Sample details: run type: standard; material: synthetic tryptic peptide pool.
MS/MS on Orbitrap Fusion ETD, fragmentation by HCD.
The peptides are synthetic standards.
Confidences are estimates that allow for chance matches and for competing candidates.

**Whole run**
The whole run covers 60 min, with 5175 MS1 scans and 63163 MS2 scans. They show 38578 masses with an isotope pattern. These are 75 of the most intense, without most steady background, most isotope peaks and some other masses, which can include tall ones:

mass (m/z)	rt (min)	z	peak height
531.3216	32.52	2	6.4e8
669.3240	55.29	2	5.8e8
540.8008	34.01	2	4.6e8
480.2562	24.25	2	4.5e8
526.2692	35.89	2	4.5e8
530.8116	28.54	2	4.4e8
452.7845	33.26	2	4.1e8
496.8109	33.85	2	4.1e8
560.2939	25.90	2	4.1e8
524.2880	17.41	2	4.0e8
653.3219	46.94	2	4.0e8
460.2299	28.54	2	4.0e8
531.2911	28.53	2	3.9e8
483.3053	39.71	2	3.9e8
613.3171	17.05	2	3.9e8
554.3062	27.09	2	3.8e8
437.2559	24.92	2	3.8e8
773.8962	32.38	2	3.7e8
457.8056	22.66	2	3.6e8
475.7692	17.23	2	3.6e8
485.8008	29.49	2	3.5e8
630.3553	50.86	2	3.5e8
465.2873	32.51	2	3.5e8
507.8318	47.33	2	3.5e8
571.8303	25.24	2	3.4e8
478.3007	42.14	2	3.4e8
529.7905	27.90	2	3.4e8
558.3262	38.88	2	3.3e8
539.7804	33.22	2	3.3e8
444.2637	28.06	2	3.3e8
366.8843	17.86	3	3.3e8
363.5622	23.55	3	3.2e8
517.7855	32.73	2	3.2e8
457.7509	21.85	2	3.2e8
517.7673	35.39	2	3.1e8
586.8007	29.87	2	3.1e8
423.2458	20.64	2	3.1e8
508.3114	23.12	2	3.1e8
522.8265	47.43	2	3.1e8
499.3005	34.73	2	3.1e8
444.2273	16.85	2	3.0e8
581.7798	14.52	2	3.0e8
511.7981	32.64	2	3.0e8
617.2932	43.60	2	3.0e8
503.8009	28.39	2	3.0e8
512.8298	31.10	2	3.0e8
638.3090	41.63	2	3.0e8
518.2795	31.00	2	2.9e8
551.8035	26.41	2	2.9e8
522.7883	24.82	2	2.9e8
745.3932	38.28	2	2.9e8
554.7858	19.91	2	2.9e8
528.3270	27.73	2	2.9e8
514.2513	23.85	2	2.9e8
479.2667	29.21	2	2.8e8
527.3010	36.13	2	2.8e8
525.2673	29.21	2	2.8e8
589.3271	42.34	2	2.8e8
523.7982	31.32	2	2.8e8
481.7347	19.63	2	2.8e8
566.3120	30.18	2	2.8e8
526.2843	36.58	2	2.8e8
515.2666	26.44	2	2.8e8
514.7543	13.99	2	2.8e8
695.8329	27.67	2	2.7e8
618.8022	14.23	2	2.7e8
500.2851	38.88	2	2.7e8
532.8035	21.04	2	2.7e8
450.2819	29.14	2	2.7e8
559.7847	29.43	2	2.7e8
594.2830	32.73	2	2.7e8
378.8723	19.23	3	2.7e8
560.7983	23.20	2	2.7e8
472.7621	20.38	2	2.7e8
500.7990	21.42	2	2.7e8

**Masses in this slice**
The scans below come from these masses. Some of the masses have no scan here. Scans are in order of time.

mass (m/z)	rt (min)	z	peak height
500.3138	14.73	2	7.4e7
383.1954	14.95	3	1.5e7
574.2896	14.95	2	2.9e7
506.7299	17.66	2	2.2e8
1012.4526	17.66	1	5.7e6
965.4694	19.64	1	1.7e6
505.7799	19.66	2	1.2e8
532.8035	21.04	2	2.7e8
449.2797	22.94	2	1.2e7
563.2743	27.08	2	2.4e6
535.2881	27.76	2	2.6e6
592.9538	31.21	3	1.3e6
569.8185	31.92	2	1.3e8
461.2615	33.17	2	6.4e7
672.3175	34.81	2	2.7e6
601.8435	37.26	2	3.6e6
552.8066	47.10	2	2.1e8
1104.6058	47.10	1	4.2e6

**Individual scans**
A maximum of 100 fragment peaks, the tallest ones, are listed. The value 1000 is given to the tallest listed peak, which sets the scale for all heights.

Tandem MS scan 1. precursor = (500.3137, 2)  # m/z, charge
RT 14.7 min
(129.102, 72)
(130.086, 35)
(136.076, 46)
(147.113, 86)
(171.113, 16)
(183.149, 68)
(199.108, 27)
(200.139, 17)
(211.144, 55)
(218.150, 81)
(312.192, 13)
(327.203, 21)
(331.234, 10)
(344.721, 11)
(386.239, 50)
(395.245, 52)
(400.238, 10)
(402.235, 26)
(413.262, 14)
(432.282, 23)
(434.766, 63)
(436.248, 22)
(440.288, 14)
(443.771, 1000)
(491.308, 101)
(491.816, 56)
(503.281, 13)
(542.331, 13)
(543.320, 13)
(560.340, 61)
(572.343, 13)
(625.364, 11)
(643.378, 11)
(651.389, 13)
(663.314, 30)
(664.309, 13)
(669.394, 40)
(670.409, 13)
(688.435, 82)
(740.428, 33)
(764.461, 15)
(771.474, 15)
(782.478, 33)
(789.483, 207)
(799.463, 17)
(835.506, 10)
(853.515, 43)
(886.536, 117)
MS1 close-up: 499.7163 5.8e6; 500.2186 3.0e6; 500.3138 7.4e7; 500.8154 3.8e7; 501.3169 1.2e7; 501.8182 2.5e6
Putative IDs:
1. LPTKQTIAK (firm)
Interpreted peaks: 443.771 is y8++; 789.483 is y7; 886.536 is y8; 491.308 is parent-H2O++; 147.113 is y1; 688.435 is y6; 218.150 is y2; 129.102 is y1-H2O; 183.149 is a2; 434.766 is y8-H2O++; 560.340 is y5; 491.816 is parent-H2O++ iso1; 211.144 is b2; 395.245 is y7++; 386.239 is y7-H2O++; 853.515 is b8; 669.394 is b6; 130.086 is y1-NH3; 782.478 is b7; 199.108 is int. PT; 432.282 is y4; 327.203 is int. PTK; 200.139 is y2-H2O; 171.113 is int. PT-CO; 764.461 is b7-H2O; 771.474 is y7-H2O; 440.288 is b4; 542.331 is y5-H2O; 670.409 is b6 iso1; 312.192 is b3; 344.721 is y6++; 331.234 is y3; 835.506 is b8-H2O

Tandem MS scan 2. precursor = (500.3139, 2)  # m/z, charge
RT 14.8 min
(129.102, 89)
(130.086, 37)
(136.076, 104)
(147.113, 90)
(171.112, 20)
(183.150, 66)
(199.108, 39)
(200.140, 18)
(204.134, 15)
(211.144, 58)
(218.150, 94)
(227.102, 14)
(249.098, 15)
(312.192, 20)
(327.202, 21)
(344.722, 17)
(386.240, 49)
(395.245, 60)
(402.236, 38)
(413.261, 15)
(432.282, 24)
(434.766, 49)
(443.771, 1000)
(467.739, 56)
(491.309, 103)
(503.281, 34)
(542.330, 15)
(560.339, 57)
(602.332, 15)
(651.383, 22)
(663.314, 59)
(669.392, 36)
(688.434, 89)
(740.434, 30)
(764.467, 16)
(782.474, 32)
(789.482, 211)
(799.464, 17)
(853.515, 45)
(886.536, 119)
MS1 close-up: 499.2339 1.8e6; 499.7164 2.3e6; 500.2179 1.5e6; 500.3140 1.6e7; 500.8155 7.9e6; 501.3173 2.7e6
Same precursor as scan 1 and at about the same time. The peaks in common include scan 1's y4, y5, y6, y6++, y7, y7++, y8 and y8++.
Putative IDs:
1. LPTKQTIAK (firm)
Interpreted peaks: 443.771 is y8++; 789.482 is y7; 886.536 is y8; 491.309 is parent-H2O++; 218.150 is y2; 147.113 is y1; 688.434 is y6; 129.102 is y1-H2O; 183.150 is a2; 395.245 is y7++; 211.144 is b2; 560.339 is y5; 386.240 is y7-H2O++; 434.766 is y8-H2O++; 853.515 is b8; 199.108 is int. PT; 130.086 is y1-NH3; 669.392 is b6; 782.474 is b7; 432.282 is y4; 651.383 is b6-H2O; 327.202 is int. PTK; 312.192 is b3; 171.112 is int. PT-CO; 200.140 is y2-H2O; 344.722 is y6++; 764.467 is b7-H2O; 542.330 is y5-H2O

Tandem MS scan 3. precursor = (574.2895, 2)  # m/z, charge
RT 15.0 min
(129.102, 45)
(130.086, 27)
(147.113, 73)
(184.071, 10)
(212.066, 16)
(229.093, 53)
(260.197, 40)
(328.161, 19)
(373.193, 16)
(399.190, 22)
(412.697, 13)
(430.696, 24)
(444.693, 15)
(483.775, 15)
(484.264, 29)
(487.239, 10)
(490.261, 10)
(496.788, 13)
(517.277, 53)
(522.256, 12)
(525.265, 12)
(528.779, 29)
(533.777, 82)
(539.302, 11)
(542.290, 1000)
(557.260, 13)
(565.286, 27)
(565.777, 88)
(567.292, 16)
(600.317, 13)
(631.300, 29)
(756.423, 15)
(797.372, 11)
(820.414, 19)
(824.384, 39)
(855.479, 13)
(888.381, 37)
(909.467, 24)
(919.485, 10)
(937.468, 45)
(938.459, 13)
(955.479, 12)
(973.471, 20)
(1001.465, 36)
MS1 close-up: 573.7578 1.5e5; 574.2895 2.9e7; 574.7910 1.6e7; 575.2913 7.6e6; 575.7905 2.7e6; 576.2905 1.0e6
Putative IDs:
1. NNVRM[+15.9949]PC[+57.0215]LK (good)
Interpreted peaks: 542.290 is parent-CH4SO++; 565.777 is parent-NH3++; 147.113 is y1; 517.277 is y4; 229.093 is b2; 129.102 is y1-H2O; 937.468 is b8-CH4SO; 260.197 is y2; 824.384 is b7-CH4SO; 888.381 is b7; 1001.465 is b8; 631.300 is b5; 484.264 is b4; 130.086 is y1-NH3; 565.286 is parent-H2O++; 973.471 is a8; 820.414 is y6; 328.161 is b3; 567.292 is b5-CH4SO; 212.066 is b2-NH3; 444.693 is b7++; 756.423 is y6-CH4SO; 938.459 is b8-CH4SO iso1; 855.479 is y7-CH4SO; 600.317 is y5-CH4SO; 919.485 is y7

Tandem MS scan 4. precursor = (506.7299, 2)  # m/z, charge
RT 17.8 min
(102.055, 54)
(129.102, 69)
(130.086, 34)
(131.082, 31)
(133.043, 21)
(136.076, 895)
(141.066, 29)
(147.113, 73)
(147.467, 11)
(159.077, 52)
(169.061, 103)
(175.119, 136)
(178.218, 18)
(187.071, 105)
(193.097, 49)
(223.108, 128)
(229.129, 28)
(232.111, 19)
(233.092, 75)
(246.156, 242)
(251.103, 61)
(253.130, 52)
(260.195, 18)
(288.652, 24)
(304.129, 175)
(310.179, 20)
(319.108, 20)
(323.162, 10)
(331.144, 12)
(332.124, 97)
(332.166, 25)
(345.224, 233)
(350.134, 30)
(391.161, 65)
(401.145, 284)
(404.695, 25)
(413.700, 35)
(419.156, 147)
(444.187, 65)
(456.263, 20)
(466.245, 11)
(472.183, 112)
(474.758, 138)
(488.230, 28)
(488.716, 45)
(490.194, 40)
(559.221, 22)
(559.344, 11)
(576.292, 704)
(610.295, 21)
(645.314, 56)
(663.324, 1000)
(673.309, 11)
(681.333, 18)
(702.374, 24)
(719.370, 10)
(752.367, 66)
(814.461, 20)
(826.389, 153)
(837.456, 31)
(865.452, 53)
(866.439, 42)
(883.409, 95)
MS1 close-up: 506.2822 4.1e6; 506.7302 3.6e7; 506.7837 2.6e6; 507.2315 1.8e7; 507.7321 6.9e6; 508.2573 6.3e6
Putative IDs:
1. EGYSAC[+57.0215]VAR (firm)
Interpreted peaks: 663.324 is y6; 136.076 is Imm-Y; 576.292 is y5; 246.156 is y2; 345.224 is y3; 826.389 is y7; 419.156 is b4-H2O; 175.119 is y1; 223.108 is int. YS-CO; 187.071 is b2; 169.061 is b2-H2O; 332.124 is b3-H2O; 883.409 is y8; 233.092 is int. YS-H2O; 251.103 is int. YS; 645.314 is y6-H2O; 102.055 is a1; 253.130 is y4++; 159.077 is a2; 490.194 is b5-H2O; 413.700 is y7++; 350.134 is b3; 488.230 is y4-NH3; 229.129 is y2-NH3; 332.166 is y6++; 404.695 is y7-H2O++; 288.652 is y5++; 133.043 is Imm-C(cam); 319.108 is int. SAC[+57.0215]; 331.144 is int. AC[+57.0215]V; 323.162 is y6-H2O++

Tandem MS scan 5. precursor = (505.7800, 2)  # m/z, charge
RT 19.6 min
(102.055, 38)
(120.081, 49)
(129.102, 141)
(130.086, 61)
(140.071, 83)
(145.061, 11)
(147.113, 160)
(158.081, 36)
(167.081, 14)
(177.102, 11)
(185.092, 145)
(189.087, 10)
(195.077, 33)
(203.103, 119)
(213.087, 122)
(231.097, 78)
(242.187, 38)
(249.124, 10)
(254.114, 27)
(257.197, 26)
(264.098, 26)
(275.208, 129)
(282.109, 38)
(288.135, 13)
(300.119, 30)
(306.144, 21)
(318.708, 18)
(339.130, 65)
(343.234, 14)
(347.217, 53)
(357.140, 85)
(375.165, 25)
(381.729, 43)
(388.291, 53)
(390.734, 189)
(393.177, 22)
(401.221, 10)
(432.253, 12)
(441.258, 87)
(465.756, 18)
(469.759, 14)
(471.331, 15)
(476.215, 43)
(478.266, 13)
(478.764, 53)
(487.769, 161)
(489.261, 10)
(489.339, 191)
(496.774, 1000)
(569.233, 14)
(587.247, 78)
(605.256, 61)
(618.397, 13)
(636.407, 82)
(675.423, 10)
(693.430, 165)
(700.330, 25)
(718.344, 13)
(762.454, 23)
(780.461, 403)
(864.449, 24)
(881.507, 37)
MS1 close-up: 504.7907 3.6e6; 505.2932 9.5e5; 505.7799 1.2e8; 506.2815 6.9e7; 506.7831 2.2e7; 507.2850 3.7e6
Putative IDs:
1. ETSGFTLKK (firm)
Interpreted peaks: 496.774 is parent-H2O++; 780.461 is y7; 489.339 is y4; 390.734 is y7++; 693.430 is y6; 147.113 is y1; 129.102 is y1-H2O; 275.208 is y2; 213.087 is b2-H2O; 203.103 is a2; 441.258 is y8++; 357.140 is b4-H2O; 636.407 is y5; 231.097 is b2; 130.086 is y1-NH3; 605.256 is b6-H2O; 388.291 is y3; 347.217 is y6++; 120.081 is Imm-F; 381.729 is y7-H2O++; 102.055 is a1; 242.187 is int. LK; 881.507 is y8; 300.119 is b3-H2O; 257.197 is y2-H2O; 864.449 is b8; 762.454 is y7-H2O; 393.177 is int. TSGF; 306.144 is int. GFT; 318.708 is y5++; 471.331 is y4-H2O; 343.234 is int. TLK; 718.344 is b7-H2O; 618.397 is y5-H2O; 288.135 is int. GFT-H2O; 432.253 is y8-H2O++; 145.061 is int. SG; 189.087 is int. TS; 675.423 is y6-H2O; 249.124 is int. FT

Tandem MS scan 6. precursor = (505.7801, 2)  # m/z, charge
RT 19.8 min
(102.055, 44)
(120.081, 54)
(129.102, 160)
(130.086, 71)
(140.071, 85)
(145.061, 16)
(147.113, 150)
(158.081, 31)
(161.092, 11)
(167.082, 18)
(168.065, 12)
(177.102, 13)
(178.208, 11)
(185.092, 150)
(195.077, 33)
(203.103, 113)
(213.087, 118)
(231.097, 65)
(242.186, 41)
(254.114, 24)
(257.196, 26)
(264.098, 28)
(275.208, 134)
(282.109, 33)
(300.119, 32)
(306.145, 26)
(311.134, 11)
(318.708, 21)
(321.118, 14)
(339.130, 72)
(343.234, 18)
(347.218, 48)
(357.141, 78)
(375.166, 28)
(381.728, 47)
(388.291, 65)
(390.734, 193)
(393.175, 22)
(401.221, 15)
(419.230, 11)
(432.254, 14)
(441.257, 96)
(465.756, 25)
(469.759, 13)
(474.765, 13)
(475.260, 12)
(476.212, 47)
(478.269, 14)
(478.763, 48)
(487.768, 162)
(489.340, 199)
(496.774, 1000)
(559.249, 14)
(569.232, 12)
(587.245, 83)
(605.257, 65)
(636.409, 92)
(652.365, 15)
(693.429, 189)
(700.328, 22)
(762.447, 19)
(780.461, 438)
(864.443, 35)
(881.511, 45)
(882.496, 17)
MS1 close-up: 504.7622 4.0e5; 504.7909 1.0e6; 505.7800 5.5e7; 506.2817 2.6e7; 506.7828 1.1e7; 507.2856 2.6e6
Same precursor as scan 5 and at about the same time. Shared peaks include that scan's y5, y5++, y6, y6++, y7, y7++, y8 and y8++.
Putative IDs:
1. ETSGFTLKK (firm)
Interpreted peaks: 496.774 is parent-H2O++; 780.461 is y7; 489.340 is y4; 390.734 is y7++; 693.429 is y6; 129.102 is y1-H2O; 147.113 is y1; 275.208 is y2; 213.087 is b2-H2O; 203.103 is a2; 441.257 is y8++; 636.409 is y5; 357.141 is b4-H2O; 130.086 is y1-NH3; 388.291 is y3; 605.257 is b6-H2O; 231.097 is b2; 120.081 is Imm-F; 347.218 is y6++; 381.728 is y7-H2O++; 881.511 is y8; 102.055 is a1; 242.186 is int. LK; 864.443 is b8; 300.119 is b3-H2O; 257.196 is y2-H2O; 306.145 is int. GFT; 393.175 is int. TSGF; 318.708 is y5++; 762.447 is y7-H2O; 343.234 is int. TLK; 145.061 is int. SG; 432.254 is y8-H2O++; 419.230 is int. GFTL

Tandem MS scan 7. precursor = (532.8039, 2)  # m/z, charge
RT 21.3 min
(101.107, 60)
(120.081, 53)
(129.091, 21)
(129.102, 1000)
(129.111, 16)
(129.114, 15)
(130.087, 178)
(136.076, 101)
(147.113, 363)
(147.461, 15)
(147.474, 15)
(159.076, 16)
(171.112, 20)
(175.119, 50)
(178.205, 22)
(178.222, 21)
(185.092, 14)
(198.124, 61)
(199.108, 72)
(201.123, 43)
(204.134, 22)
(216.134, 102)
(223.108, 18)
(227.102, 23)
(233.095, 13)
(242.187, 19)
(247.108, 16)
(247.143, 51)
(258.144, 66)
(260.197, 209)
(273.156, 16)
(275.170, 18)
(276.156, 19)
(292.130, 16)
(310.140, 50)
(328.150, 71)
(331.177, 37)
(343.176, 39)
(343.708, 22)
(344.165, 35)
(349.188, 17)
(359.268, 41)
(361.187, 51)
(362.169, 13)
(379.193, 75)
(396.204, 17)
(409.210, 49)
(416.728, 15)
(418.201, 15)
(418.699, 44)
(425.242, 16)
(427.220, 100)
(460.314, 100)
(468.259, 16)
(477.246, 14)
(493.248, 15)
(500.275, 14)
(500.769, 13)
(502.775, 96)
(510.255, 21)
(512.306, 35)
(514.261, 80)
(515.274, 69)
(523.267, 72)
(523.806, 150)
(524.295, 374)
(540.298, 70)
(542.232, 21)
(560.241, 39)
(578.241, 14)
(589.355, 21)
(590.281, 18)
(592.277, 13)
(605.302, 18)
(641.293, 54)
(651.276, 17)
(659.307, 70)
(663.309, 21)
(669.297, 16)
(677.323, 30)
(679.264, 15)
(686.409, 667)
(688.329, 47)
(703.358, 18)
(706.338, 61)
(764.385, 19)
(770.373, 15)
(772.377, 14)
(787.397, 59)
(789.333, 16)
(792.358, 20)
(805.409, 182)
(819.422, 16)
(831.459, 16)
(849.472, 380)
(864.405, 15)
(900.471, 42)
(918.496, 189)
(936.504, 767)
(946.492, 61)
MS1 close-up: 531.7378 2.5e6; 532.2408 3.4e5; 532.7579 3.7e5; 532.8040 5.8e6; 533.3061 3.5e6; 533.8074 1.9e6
Putative IDs:
1. KSYPETVLK (firm)
Interpreted peaks: 129.102 is y1-H2O; 936.504 is y8; 686.409 is y6; 849.472 is y7; 524.295 is parent-NH3++; 147.113 is y1; 260.197 is y2; 918.496 is b8; 805.409 is b7; 130.087 is y1-NH3; 216.134 is b2; 136.076 is Imm-Y; 460.314 is y4; 427.220 is int. PETV; 379.193 is b3; 199.108 is b2-NH3; 328.150 is int. PET; 540.298 is int. PETVL; 198.124 is b2-H2O; 706.338 is b6; 101.107 is a1; 787.397 is b7-H2O; 361.187 is b3-H2O; 310.140 is int. PET-H2O; 688.329 is b6-H2O; 201.123 is int. TV; 900.471 is b8-H2O; 359.268 is y3; 227.102 is int. PE; 343.708 is y6++; 589.355 is y5; 242.187 is y2-H2O; 831.459 is y7-H2O; 425.242 is y7++; 416.728 is y7-NH3++; 362.169 is b3-NH3

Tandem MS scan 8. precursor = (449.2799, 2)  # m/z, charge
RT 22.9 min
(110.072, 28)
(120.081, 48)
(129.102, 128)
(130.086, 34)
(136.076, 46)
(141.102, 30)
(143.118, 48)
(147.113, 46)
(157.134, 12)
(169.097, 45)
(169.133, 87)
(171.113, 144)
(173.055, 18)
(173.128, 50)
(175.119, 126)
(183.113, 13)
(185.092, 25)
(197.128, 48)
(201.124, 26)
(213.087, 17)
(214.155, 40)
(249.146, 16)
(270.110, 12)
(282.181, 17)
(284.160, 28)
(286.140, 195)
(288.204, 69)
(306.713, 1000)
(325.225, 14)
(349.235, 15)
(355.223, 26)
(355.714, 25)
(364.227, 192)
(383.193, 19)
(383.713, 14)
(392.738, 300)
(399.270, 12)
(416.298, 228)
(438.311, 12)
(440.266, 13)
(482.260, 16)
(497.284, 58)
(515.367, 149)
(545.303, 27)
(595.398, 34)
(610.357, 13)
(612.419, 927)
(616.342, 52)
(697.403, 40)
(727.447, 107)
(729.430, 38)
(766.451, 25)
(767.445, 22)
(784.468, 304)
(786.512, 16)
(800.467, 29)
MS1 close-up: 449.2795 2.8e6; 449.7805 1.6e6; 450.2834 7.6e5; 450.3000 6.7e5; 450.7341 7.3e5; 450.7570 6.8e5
Putative IDs:
1. LGDPVKIR (firm)
Interpreted peaks: 306.713 is y5++; 612.419 is y5; 784.468 is y7; 392.738 is y7++; 416.298 is y3; 286.140 is b3; 364.227 is y6++; 515.367 is y4; 171.113 is b2; 175.119 is y1; 727.447 is y6; 169.133 is int. PV-CO; 288.204 is y2; 143.118 is a2; 197.128 is int. PV; 595.398 is y5-NH3; 355.223 is y6-H2O++; 766.451 is y7-H2O; 185.092 is int. DP-CO; 355.714 is y6-NH3++; 767.445 is y7-NH3; 383.193 is b4; 173.055 is int. GD; 213.087 is int. DP; 482.260 is b5; 325.225 is int. PVK; 610.357 is b6; 270.110 is int. GDP; 438.311 is int. PVKI; 399.270 is y3-NH3

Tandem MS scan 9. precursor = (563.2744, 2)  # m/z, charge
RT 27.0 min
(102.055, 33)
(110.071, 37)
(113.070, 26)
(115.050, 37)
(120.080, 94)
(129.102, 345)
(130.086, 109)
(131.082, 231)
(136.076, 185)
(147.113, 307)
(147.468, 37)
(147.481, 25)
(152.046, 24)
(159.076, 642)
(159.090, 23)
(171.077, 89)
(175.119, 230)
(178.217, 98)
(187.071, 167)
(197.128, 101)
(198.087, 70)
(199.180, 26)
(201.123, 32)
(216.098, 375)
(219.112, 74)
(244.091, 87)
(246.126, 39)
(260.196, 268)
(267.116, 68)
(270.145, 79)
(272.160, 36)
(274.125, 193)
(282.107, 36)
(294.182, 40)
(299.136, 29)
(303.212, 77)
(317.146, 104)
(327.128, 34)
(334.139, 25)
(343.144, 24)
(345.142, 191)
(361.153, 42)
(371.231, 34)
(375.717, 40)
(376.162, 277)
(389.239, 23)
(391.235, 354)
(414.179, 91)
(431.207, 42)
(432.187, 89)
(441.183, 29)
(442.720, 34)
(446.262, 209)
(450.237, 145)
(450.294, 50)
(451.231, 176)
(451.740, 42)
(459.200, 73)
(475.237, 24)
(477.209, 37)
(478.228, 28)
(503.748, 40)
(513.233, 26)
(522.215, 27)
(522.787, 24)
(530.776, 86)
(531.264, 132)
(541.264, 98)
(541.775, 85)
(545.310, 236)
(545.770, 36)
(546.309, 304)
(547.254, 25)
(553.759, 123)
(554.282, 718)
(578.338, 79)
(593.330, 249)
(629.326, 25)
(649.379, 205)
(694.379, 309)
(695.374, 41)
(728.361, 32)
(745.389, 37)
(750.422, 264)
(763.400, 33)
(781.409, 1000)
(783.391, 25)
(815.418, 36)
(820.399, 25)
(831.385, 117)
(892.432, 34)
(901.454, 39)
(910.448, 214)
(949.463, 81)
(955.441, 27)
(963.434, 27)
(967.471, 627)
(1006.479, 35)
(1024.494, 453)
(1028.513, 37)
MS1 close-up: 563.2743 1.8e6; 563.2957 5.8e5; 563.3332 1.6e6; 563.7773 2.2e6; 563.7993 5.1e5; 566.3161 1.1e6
Putative IDs:
1. TGGESTFGELK (firm)
Interpreted peaks: 781.409 is y7; 159.076 is b2; 967.471 is y9; 1024.494 is y10; 216.098 is b3; 129.102 is y1-H2O; 694.379 is y6; 147.113 is y1; 260.196 is y2; 593.330 is y5; 131.082 is a2; 910.448 is y8; 446.262 is y4; 345.142 is b4; 187.071 is int. GE; 130.086 is y1-NH3; 317.146 is a4; 120.080 is Imm-F; 244.091 is int. GGE; 949.463 is y9-H2O; 198.087 is b3-H2O; 695.374 is y6 iso1; 503.748 is y10-H2O++; 115.050 is int. GG; 1006.479 is y10-H2O; 892.432 is y8-H2O; 371.231 is y3-H2O; 327.128 is b4-H2O; 102.055 is Imm-E; 763.400 is y7-H2O; 334.139 is int. FGE; 475.237 is y9-H2O++; 389.239 is y3

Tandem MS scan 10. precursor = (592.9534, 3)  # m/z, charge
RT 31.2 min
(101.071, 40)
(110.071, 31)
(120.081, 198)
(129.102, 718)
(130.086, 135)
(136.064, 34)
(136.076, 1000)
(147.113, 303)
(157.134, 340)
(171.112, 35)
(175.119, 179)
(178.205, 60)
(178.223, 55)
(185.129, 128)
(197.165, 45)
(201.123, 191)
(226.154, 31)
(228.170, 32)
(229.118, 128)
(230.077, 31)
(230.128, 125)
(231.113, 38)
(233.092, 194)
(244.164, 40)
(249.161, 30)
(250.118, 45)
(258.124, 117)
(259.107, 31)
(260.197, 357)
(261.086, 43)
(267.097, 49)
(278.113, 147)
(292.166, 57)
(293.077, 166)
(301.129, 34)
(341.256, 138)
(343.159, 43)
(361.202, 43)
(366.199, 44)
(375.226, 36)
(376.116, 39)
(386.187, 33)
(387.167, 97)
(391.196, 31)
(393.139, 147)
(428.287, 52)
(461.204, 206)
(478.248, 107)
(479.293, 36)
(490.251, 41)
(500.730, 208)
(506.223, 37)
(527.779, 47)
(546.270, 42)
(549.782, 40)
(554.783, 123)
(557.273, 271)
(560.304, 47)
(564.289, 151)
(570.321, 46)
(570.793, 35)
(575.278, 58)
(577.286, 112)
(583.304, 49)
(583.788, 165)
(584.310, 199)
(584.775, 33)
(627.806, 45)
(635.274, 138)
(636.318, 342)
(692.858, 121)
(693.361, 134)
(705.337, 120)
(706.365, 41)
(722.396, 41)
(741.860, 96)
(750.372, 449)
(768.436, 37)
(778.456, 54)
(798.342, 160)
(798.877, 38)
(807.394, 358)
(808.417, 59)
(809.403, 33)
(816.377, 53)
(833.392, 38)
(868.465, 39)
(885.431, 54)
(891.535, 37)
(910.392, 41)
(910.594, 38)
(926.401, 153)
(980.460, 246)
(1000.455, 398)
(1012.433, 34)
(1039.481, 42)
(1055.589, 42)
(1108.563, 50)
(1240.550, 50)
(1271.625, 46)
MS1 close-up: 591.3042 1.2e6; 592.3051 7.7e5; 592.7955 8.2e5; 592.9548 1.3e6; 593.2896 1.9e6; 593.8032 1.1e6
Putative IDs:
1. YNDLYKFQQSDDLK (firm)
Interpreted peaks: 136.076 is Imm-Y; 129.102 is y1-H2O; 750.372 is y12++; 807.394 is y13++; 260.197 is y2; 636.318 is y10++; 147.113 is y1; 980.460 is y8; 120.081 is Imm-F; 201.123 is int. DL-CO; 278.113 is b2; 393.139 is b3; 130.086 is y1-NH3; 693.361 is y11++ iso1; 229.118 is int. DL; 554.783 is y9++; 692.858 is y11++; 705.337 is y6; 577.286 is y5; 741.860 is y12-NH3++; 292.166 is int. YK; 816.377 is y7-NH3; 1108.563 is y9; 1271.625 is y10; 250.118 is a2; 627.806 is y10-NH3++; 261.086 is b2-NH3; 343.159 is int. NDL; 546.270 is y9-NH3++; 490.251 is y4; 101.071 is Imm-Q; 376.116 is b3-NH3; 798.877 is y13-NH3++; 833.392 is y7; 506.223 is b4; 375.226 is y3; 230.077 is int. ND

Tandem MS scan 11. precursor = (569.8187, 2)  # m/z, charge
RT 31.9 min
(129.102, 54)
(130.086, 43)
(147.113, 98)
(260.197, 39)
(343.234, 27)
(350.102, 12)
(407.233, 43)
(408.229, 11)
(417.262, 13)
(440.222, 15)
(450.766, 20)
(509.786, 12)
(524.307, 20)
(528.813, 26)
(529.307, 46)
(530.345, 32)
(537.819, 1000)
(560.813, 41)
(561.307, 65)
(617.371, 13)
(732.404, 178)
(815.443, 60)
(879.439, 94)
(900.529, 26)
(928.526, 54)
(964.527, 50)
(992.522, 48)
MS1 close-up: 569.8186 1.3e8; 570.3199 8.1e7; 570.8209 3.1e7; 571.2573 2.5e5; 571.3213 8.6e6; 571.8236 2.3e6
Putative IDs:
1. RLFLSDM[+15.9949]IK (firm)
Interpreted peaks: 537.819 is parent-CH4SO++; 732.404 is b6; 147.113 is y1; 879.439 is b7; 561.307 is parent-NH3++; 815.443 is b7-CH4SO; 129.102 is y1-H2O; 928.526 is b8-CH4SO; 964.527 is a8; 992.522 is b8; 130.086 is y1-NH3; 407.233 is y3; 560.813 is parent-H2O++; 260.197 is y2; 530.345 is b4; 343.234 is y3-CH4SO; 440.222 is b7++; 617.371 is b5; 417.262 is b3; 350.102 is int. SDM[+15.9949]; 408.229 is y3 iso1

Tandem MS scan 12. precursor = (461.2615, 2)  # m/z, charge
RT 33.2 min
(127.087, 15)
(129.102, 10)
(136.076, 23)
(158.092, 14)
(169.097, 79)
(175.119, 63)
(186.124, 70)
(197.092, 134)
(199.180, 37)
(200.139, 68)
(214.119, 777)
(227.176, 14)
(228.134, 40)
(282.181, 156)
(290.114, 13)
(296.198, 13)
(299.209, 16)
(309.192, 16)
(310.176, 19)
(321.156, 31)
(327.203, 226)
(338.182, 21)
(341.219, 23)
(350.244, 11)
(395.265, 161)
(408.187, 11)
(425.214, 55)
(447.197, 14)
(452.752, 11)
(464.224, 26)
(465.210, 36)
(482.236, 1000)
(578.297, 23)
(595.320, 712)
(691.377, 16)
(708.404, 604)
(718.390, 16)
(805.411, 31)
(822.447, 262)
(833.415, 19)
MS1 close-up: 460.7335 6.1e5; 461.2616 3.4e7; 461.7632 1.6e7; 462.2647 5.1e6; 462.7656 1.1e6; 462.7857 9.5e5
Putative IDs:
1. VNLLGSYR (fair)
2. VNIIGSYR (speculative)
The sequence fits with Ile and with Leu.
Interpreted peaks (first sequence): 482.236 is y4; 214.119 is b2; 595.320 is y5; 708.404 is y6; 822.447 is y7; 327.203 is b3; 197.092 is b2-NH3; 186.124 is a2; 200.139 is int. NL-CO; 175.119 is y1; 425.214 is y3; 228.134 is int. NL; 199.180 is int. LL-CO; 465.210 is y4-NH3; 321.156 is y2-NH3; 464.224 is y4-H2O; 578.297 is y5-NH3; 341.219 is int. NLL; 136.076 is Imm-Y; 338.182 is y2; 310.176 is b3-NH3; 691.377 is y6-NH3; 299.209 is a3; 309.192 is b3-H2O; 158.092 is y1-NH3; 227.176 is int. LL; 452.752 is parent-NH3++; 408.187 is y3-NH3

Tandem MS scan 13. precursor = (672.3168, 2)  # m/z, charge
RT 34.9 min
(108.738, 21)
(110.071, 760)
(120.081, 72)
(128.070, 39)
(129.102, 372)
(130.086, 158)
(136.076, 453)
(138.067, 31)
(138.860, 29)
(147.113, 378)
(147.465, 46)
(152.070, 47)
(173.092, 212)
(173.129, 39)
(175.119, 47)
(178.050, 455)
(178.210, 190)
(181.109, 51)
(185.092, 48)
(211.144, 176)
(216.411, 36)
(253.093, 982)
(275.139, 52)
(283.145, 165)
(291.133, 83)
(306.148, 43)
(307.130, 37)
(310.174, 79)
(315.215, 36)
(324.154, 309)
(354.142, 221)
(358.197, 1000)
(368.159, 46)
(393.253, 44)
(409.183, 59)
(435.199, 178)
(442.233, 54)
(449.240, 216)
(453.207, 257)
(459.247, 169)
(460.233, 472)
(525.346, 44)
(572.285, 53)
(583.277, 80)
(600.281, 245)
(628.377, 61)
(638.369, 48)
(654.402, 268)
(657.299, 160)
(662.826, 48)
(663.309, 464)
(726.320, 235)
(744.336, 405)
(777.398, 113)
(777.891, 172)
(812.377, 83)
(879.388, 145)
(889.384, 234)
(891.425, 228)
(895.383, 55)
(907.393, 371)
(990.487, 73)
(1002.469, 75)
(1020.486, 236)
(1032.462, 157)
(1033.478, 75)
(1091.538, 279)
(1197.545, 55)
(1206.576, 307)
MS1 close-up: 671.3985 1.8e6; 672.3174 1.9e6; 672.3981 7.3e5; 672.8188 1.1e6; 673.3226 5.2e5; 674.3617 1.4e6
Putative IDs:
1. DHAEM[+15.9949]QAVIDAK (tentative)
2. HDVGAYM[+15.9949]LMYK (speculative)
More than one peptide fits the precursor and some of the fragments.
Interpreted peaks (first sequence): 253.093 is b2; 110.071 is Imm-H; 663.309 is parent-H2O++; 147.113 is y1; 129.102 is y1-H2O; 1091.538 is y10; 1020.486 is y9; 891.425 is y8; 130.086 is y1-NH3; 1002.469 is y9-H2O; 1197.545 is b11

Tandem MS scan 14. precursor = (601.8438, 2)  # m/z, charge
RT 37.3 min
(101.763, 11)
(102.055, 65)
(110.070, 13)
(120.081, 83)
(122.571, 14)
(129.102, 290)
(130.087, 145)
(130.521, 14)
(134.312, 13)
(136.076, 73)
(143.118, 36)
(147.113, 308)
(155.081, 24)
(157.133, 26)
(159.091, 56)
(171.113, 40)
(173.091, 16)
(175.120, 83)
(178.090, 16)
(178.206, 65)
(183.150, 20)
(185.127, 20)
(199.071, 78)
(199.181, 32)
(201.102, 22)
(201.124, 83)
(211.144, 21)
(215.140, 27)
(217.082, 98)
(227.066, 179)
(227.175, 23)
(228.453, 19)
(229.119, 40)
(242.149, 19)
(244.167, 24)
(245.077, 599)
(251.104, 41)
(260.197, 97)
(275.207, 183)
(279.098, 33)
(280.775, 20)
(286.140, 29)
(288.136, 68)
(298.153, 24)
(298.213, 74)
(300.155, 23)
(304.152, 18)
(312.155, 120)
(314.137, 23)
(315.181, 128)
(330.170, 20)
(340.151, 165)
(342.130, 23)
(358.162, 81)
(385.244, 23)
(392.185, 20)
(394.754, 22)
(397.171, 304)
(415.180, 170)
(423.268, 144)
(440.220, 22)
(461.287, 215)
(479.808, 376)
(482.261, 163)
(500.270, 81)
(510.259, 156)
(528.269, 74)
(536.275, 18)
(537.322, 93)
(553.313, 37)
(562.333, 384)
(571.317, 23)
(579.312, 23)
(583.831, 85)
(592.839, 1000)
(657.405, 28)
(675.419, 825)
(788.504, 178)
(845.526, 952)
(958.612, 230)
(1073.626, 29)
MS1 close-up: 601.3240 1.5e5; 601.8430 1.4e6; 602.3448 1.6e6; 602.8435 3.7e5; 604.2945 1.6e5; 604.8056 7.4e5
Putative IDs:
1. EDIGILTWKK (firm)
Interpreted peaks: 592.839 is parent-H2O++; 845.526 is y7; 675.419 is y5; 245.077 is b2; 562.333 is y4; 479.808 is y8++; 147.113 is y1; 397.171 is b4-H2O; 129.102 is y1-H2O; 958.612 is y8; 461.287 is y3; 275.207 is y2; 227.066 is b2-H2O; 788.504 is y6; 415.180 is b4; 340.151 is b3-H2O; 510.259 is b5-H2O; 130.087 is y1-NH3; 423.268 is y7++; 315.181 is int. WK; 217.082 is a2; 537.322 is y9++; 201.124 is int. DI-CO; 500.270 is a5; 358.162 is b3; 528.269 is b5; 288.136 is int. TW; 102.055 is a1; 159.091 is Imm-W; 171.113 is int. IG; 229.119 is int. DI; 143.118 is int. IG-CO; 199.181 is int. IL-CO; 1073.626 is y9; 286.140 is int. DIG; 657.405 is y5-H2O; 215.140 is int. LT; 227.175 is int. IL; 385.244 is int. GILT; 394.754 is y6++; 330.170 is a3

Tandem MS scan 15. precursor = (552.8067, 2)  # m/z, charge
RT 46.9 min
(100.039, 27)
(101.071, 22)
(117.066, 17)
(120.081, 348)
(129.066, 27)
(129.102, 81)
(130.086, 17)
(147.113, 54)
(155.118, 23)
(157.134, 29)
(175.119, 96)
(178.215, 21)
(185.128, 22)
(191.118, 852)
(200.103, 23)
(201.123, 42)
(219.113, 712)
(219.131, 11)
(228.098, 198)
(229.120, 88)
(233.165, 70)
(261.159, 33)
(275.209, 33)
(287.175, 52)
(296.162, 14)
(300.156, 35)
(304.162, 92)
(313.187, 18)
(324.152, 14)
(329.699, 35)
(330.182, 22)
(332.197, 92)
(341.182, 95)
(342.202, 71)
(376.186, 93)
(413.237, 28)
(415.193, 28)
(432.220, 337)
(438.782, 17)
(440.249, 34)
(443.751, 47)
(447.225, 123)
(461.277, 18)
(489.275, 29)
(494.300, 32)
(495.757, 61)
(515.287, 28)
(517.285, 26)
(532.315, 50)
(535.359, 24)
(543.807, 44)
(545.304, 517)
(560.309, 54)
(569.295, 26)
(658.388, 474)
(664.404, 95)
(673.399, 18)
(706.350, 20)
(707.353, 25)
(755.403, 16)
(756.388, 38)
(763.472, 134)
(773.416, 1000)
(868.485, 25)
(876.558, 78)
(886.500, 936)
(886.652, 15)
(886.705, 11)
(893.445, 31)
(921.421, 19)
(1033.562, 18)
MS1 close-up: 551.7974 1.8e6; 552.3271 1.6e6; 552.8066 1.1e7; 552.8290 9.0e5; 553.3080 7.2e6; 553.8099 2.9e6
Putative IDs:
1. AFLDLLQER (firm)
Interpreted peaks: 773.416 is y6; 886.500 is y7; 191.118 is a2; 219.113 is b2; 545.304 is y4; 658.388 is y5; 120.081 is Imm-F; 432.220 is y3; 447.225 is b4; 175.119 is y1; 376.186 is int. FLD; 332.197 is b3; 304.162 is y2; 229.120 is int. LD; 342.202 is int. LDL; 233.165 is int. FL-CO; 560.309 is b5; 532.315 is a5; 443.751 is y7++; 201.123 is int. LD-CO; 756.388 is y6-NH3; 329.699 is y5++; 261.159 is int. FL; 489.275 is int. FLDL; 415.193 is y3-NH3; 517.285 is y8++; 868.485 is y7-H2O; 101.071 is Imm-Q; 1033.562 is y8; 755.403 is y6-H2O

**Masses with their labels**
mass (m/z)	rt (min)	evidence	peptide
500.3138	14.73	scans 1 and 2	LPTKQTIAK
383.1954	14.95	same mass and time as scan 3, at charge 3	NNVRM[+15.9949]PC[+57.0215]LK
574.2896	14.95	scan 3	NNVRM[+15.9949]PC[+57.0215]LK
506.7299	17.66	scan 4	EGYSAC[+57.0215]VAR
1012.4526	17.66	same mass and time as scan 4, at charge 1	EGYSAC[+57.0215]VAR
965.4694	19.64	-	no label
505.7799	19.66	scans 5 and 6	ETSGFTLKK
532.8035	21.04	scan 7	KSYPETVLK
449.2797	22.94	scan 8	LGDPVKIR
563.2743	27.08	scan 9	TGGESTFGELK
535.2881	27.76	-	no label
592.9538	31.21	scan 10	YNDLYKFQQSDDLK
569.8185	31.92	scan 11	RLFLSDM[+15.9949]IK
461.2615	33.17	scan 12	VNLLGSYR (I or L uncertain)
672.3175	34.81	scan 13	DHAEM[+15.9949]QAVIDAK (only a guess)
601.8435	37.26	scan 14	EDIGILTWKK
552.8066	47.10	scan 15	AFLDLLQER
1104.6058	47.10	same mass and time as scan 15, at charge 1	AFLDLLQER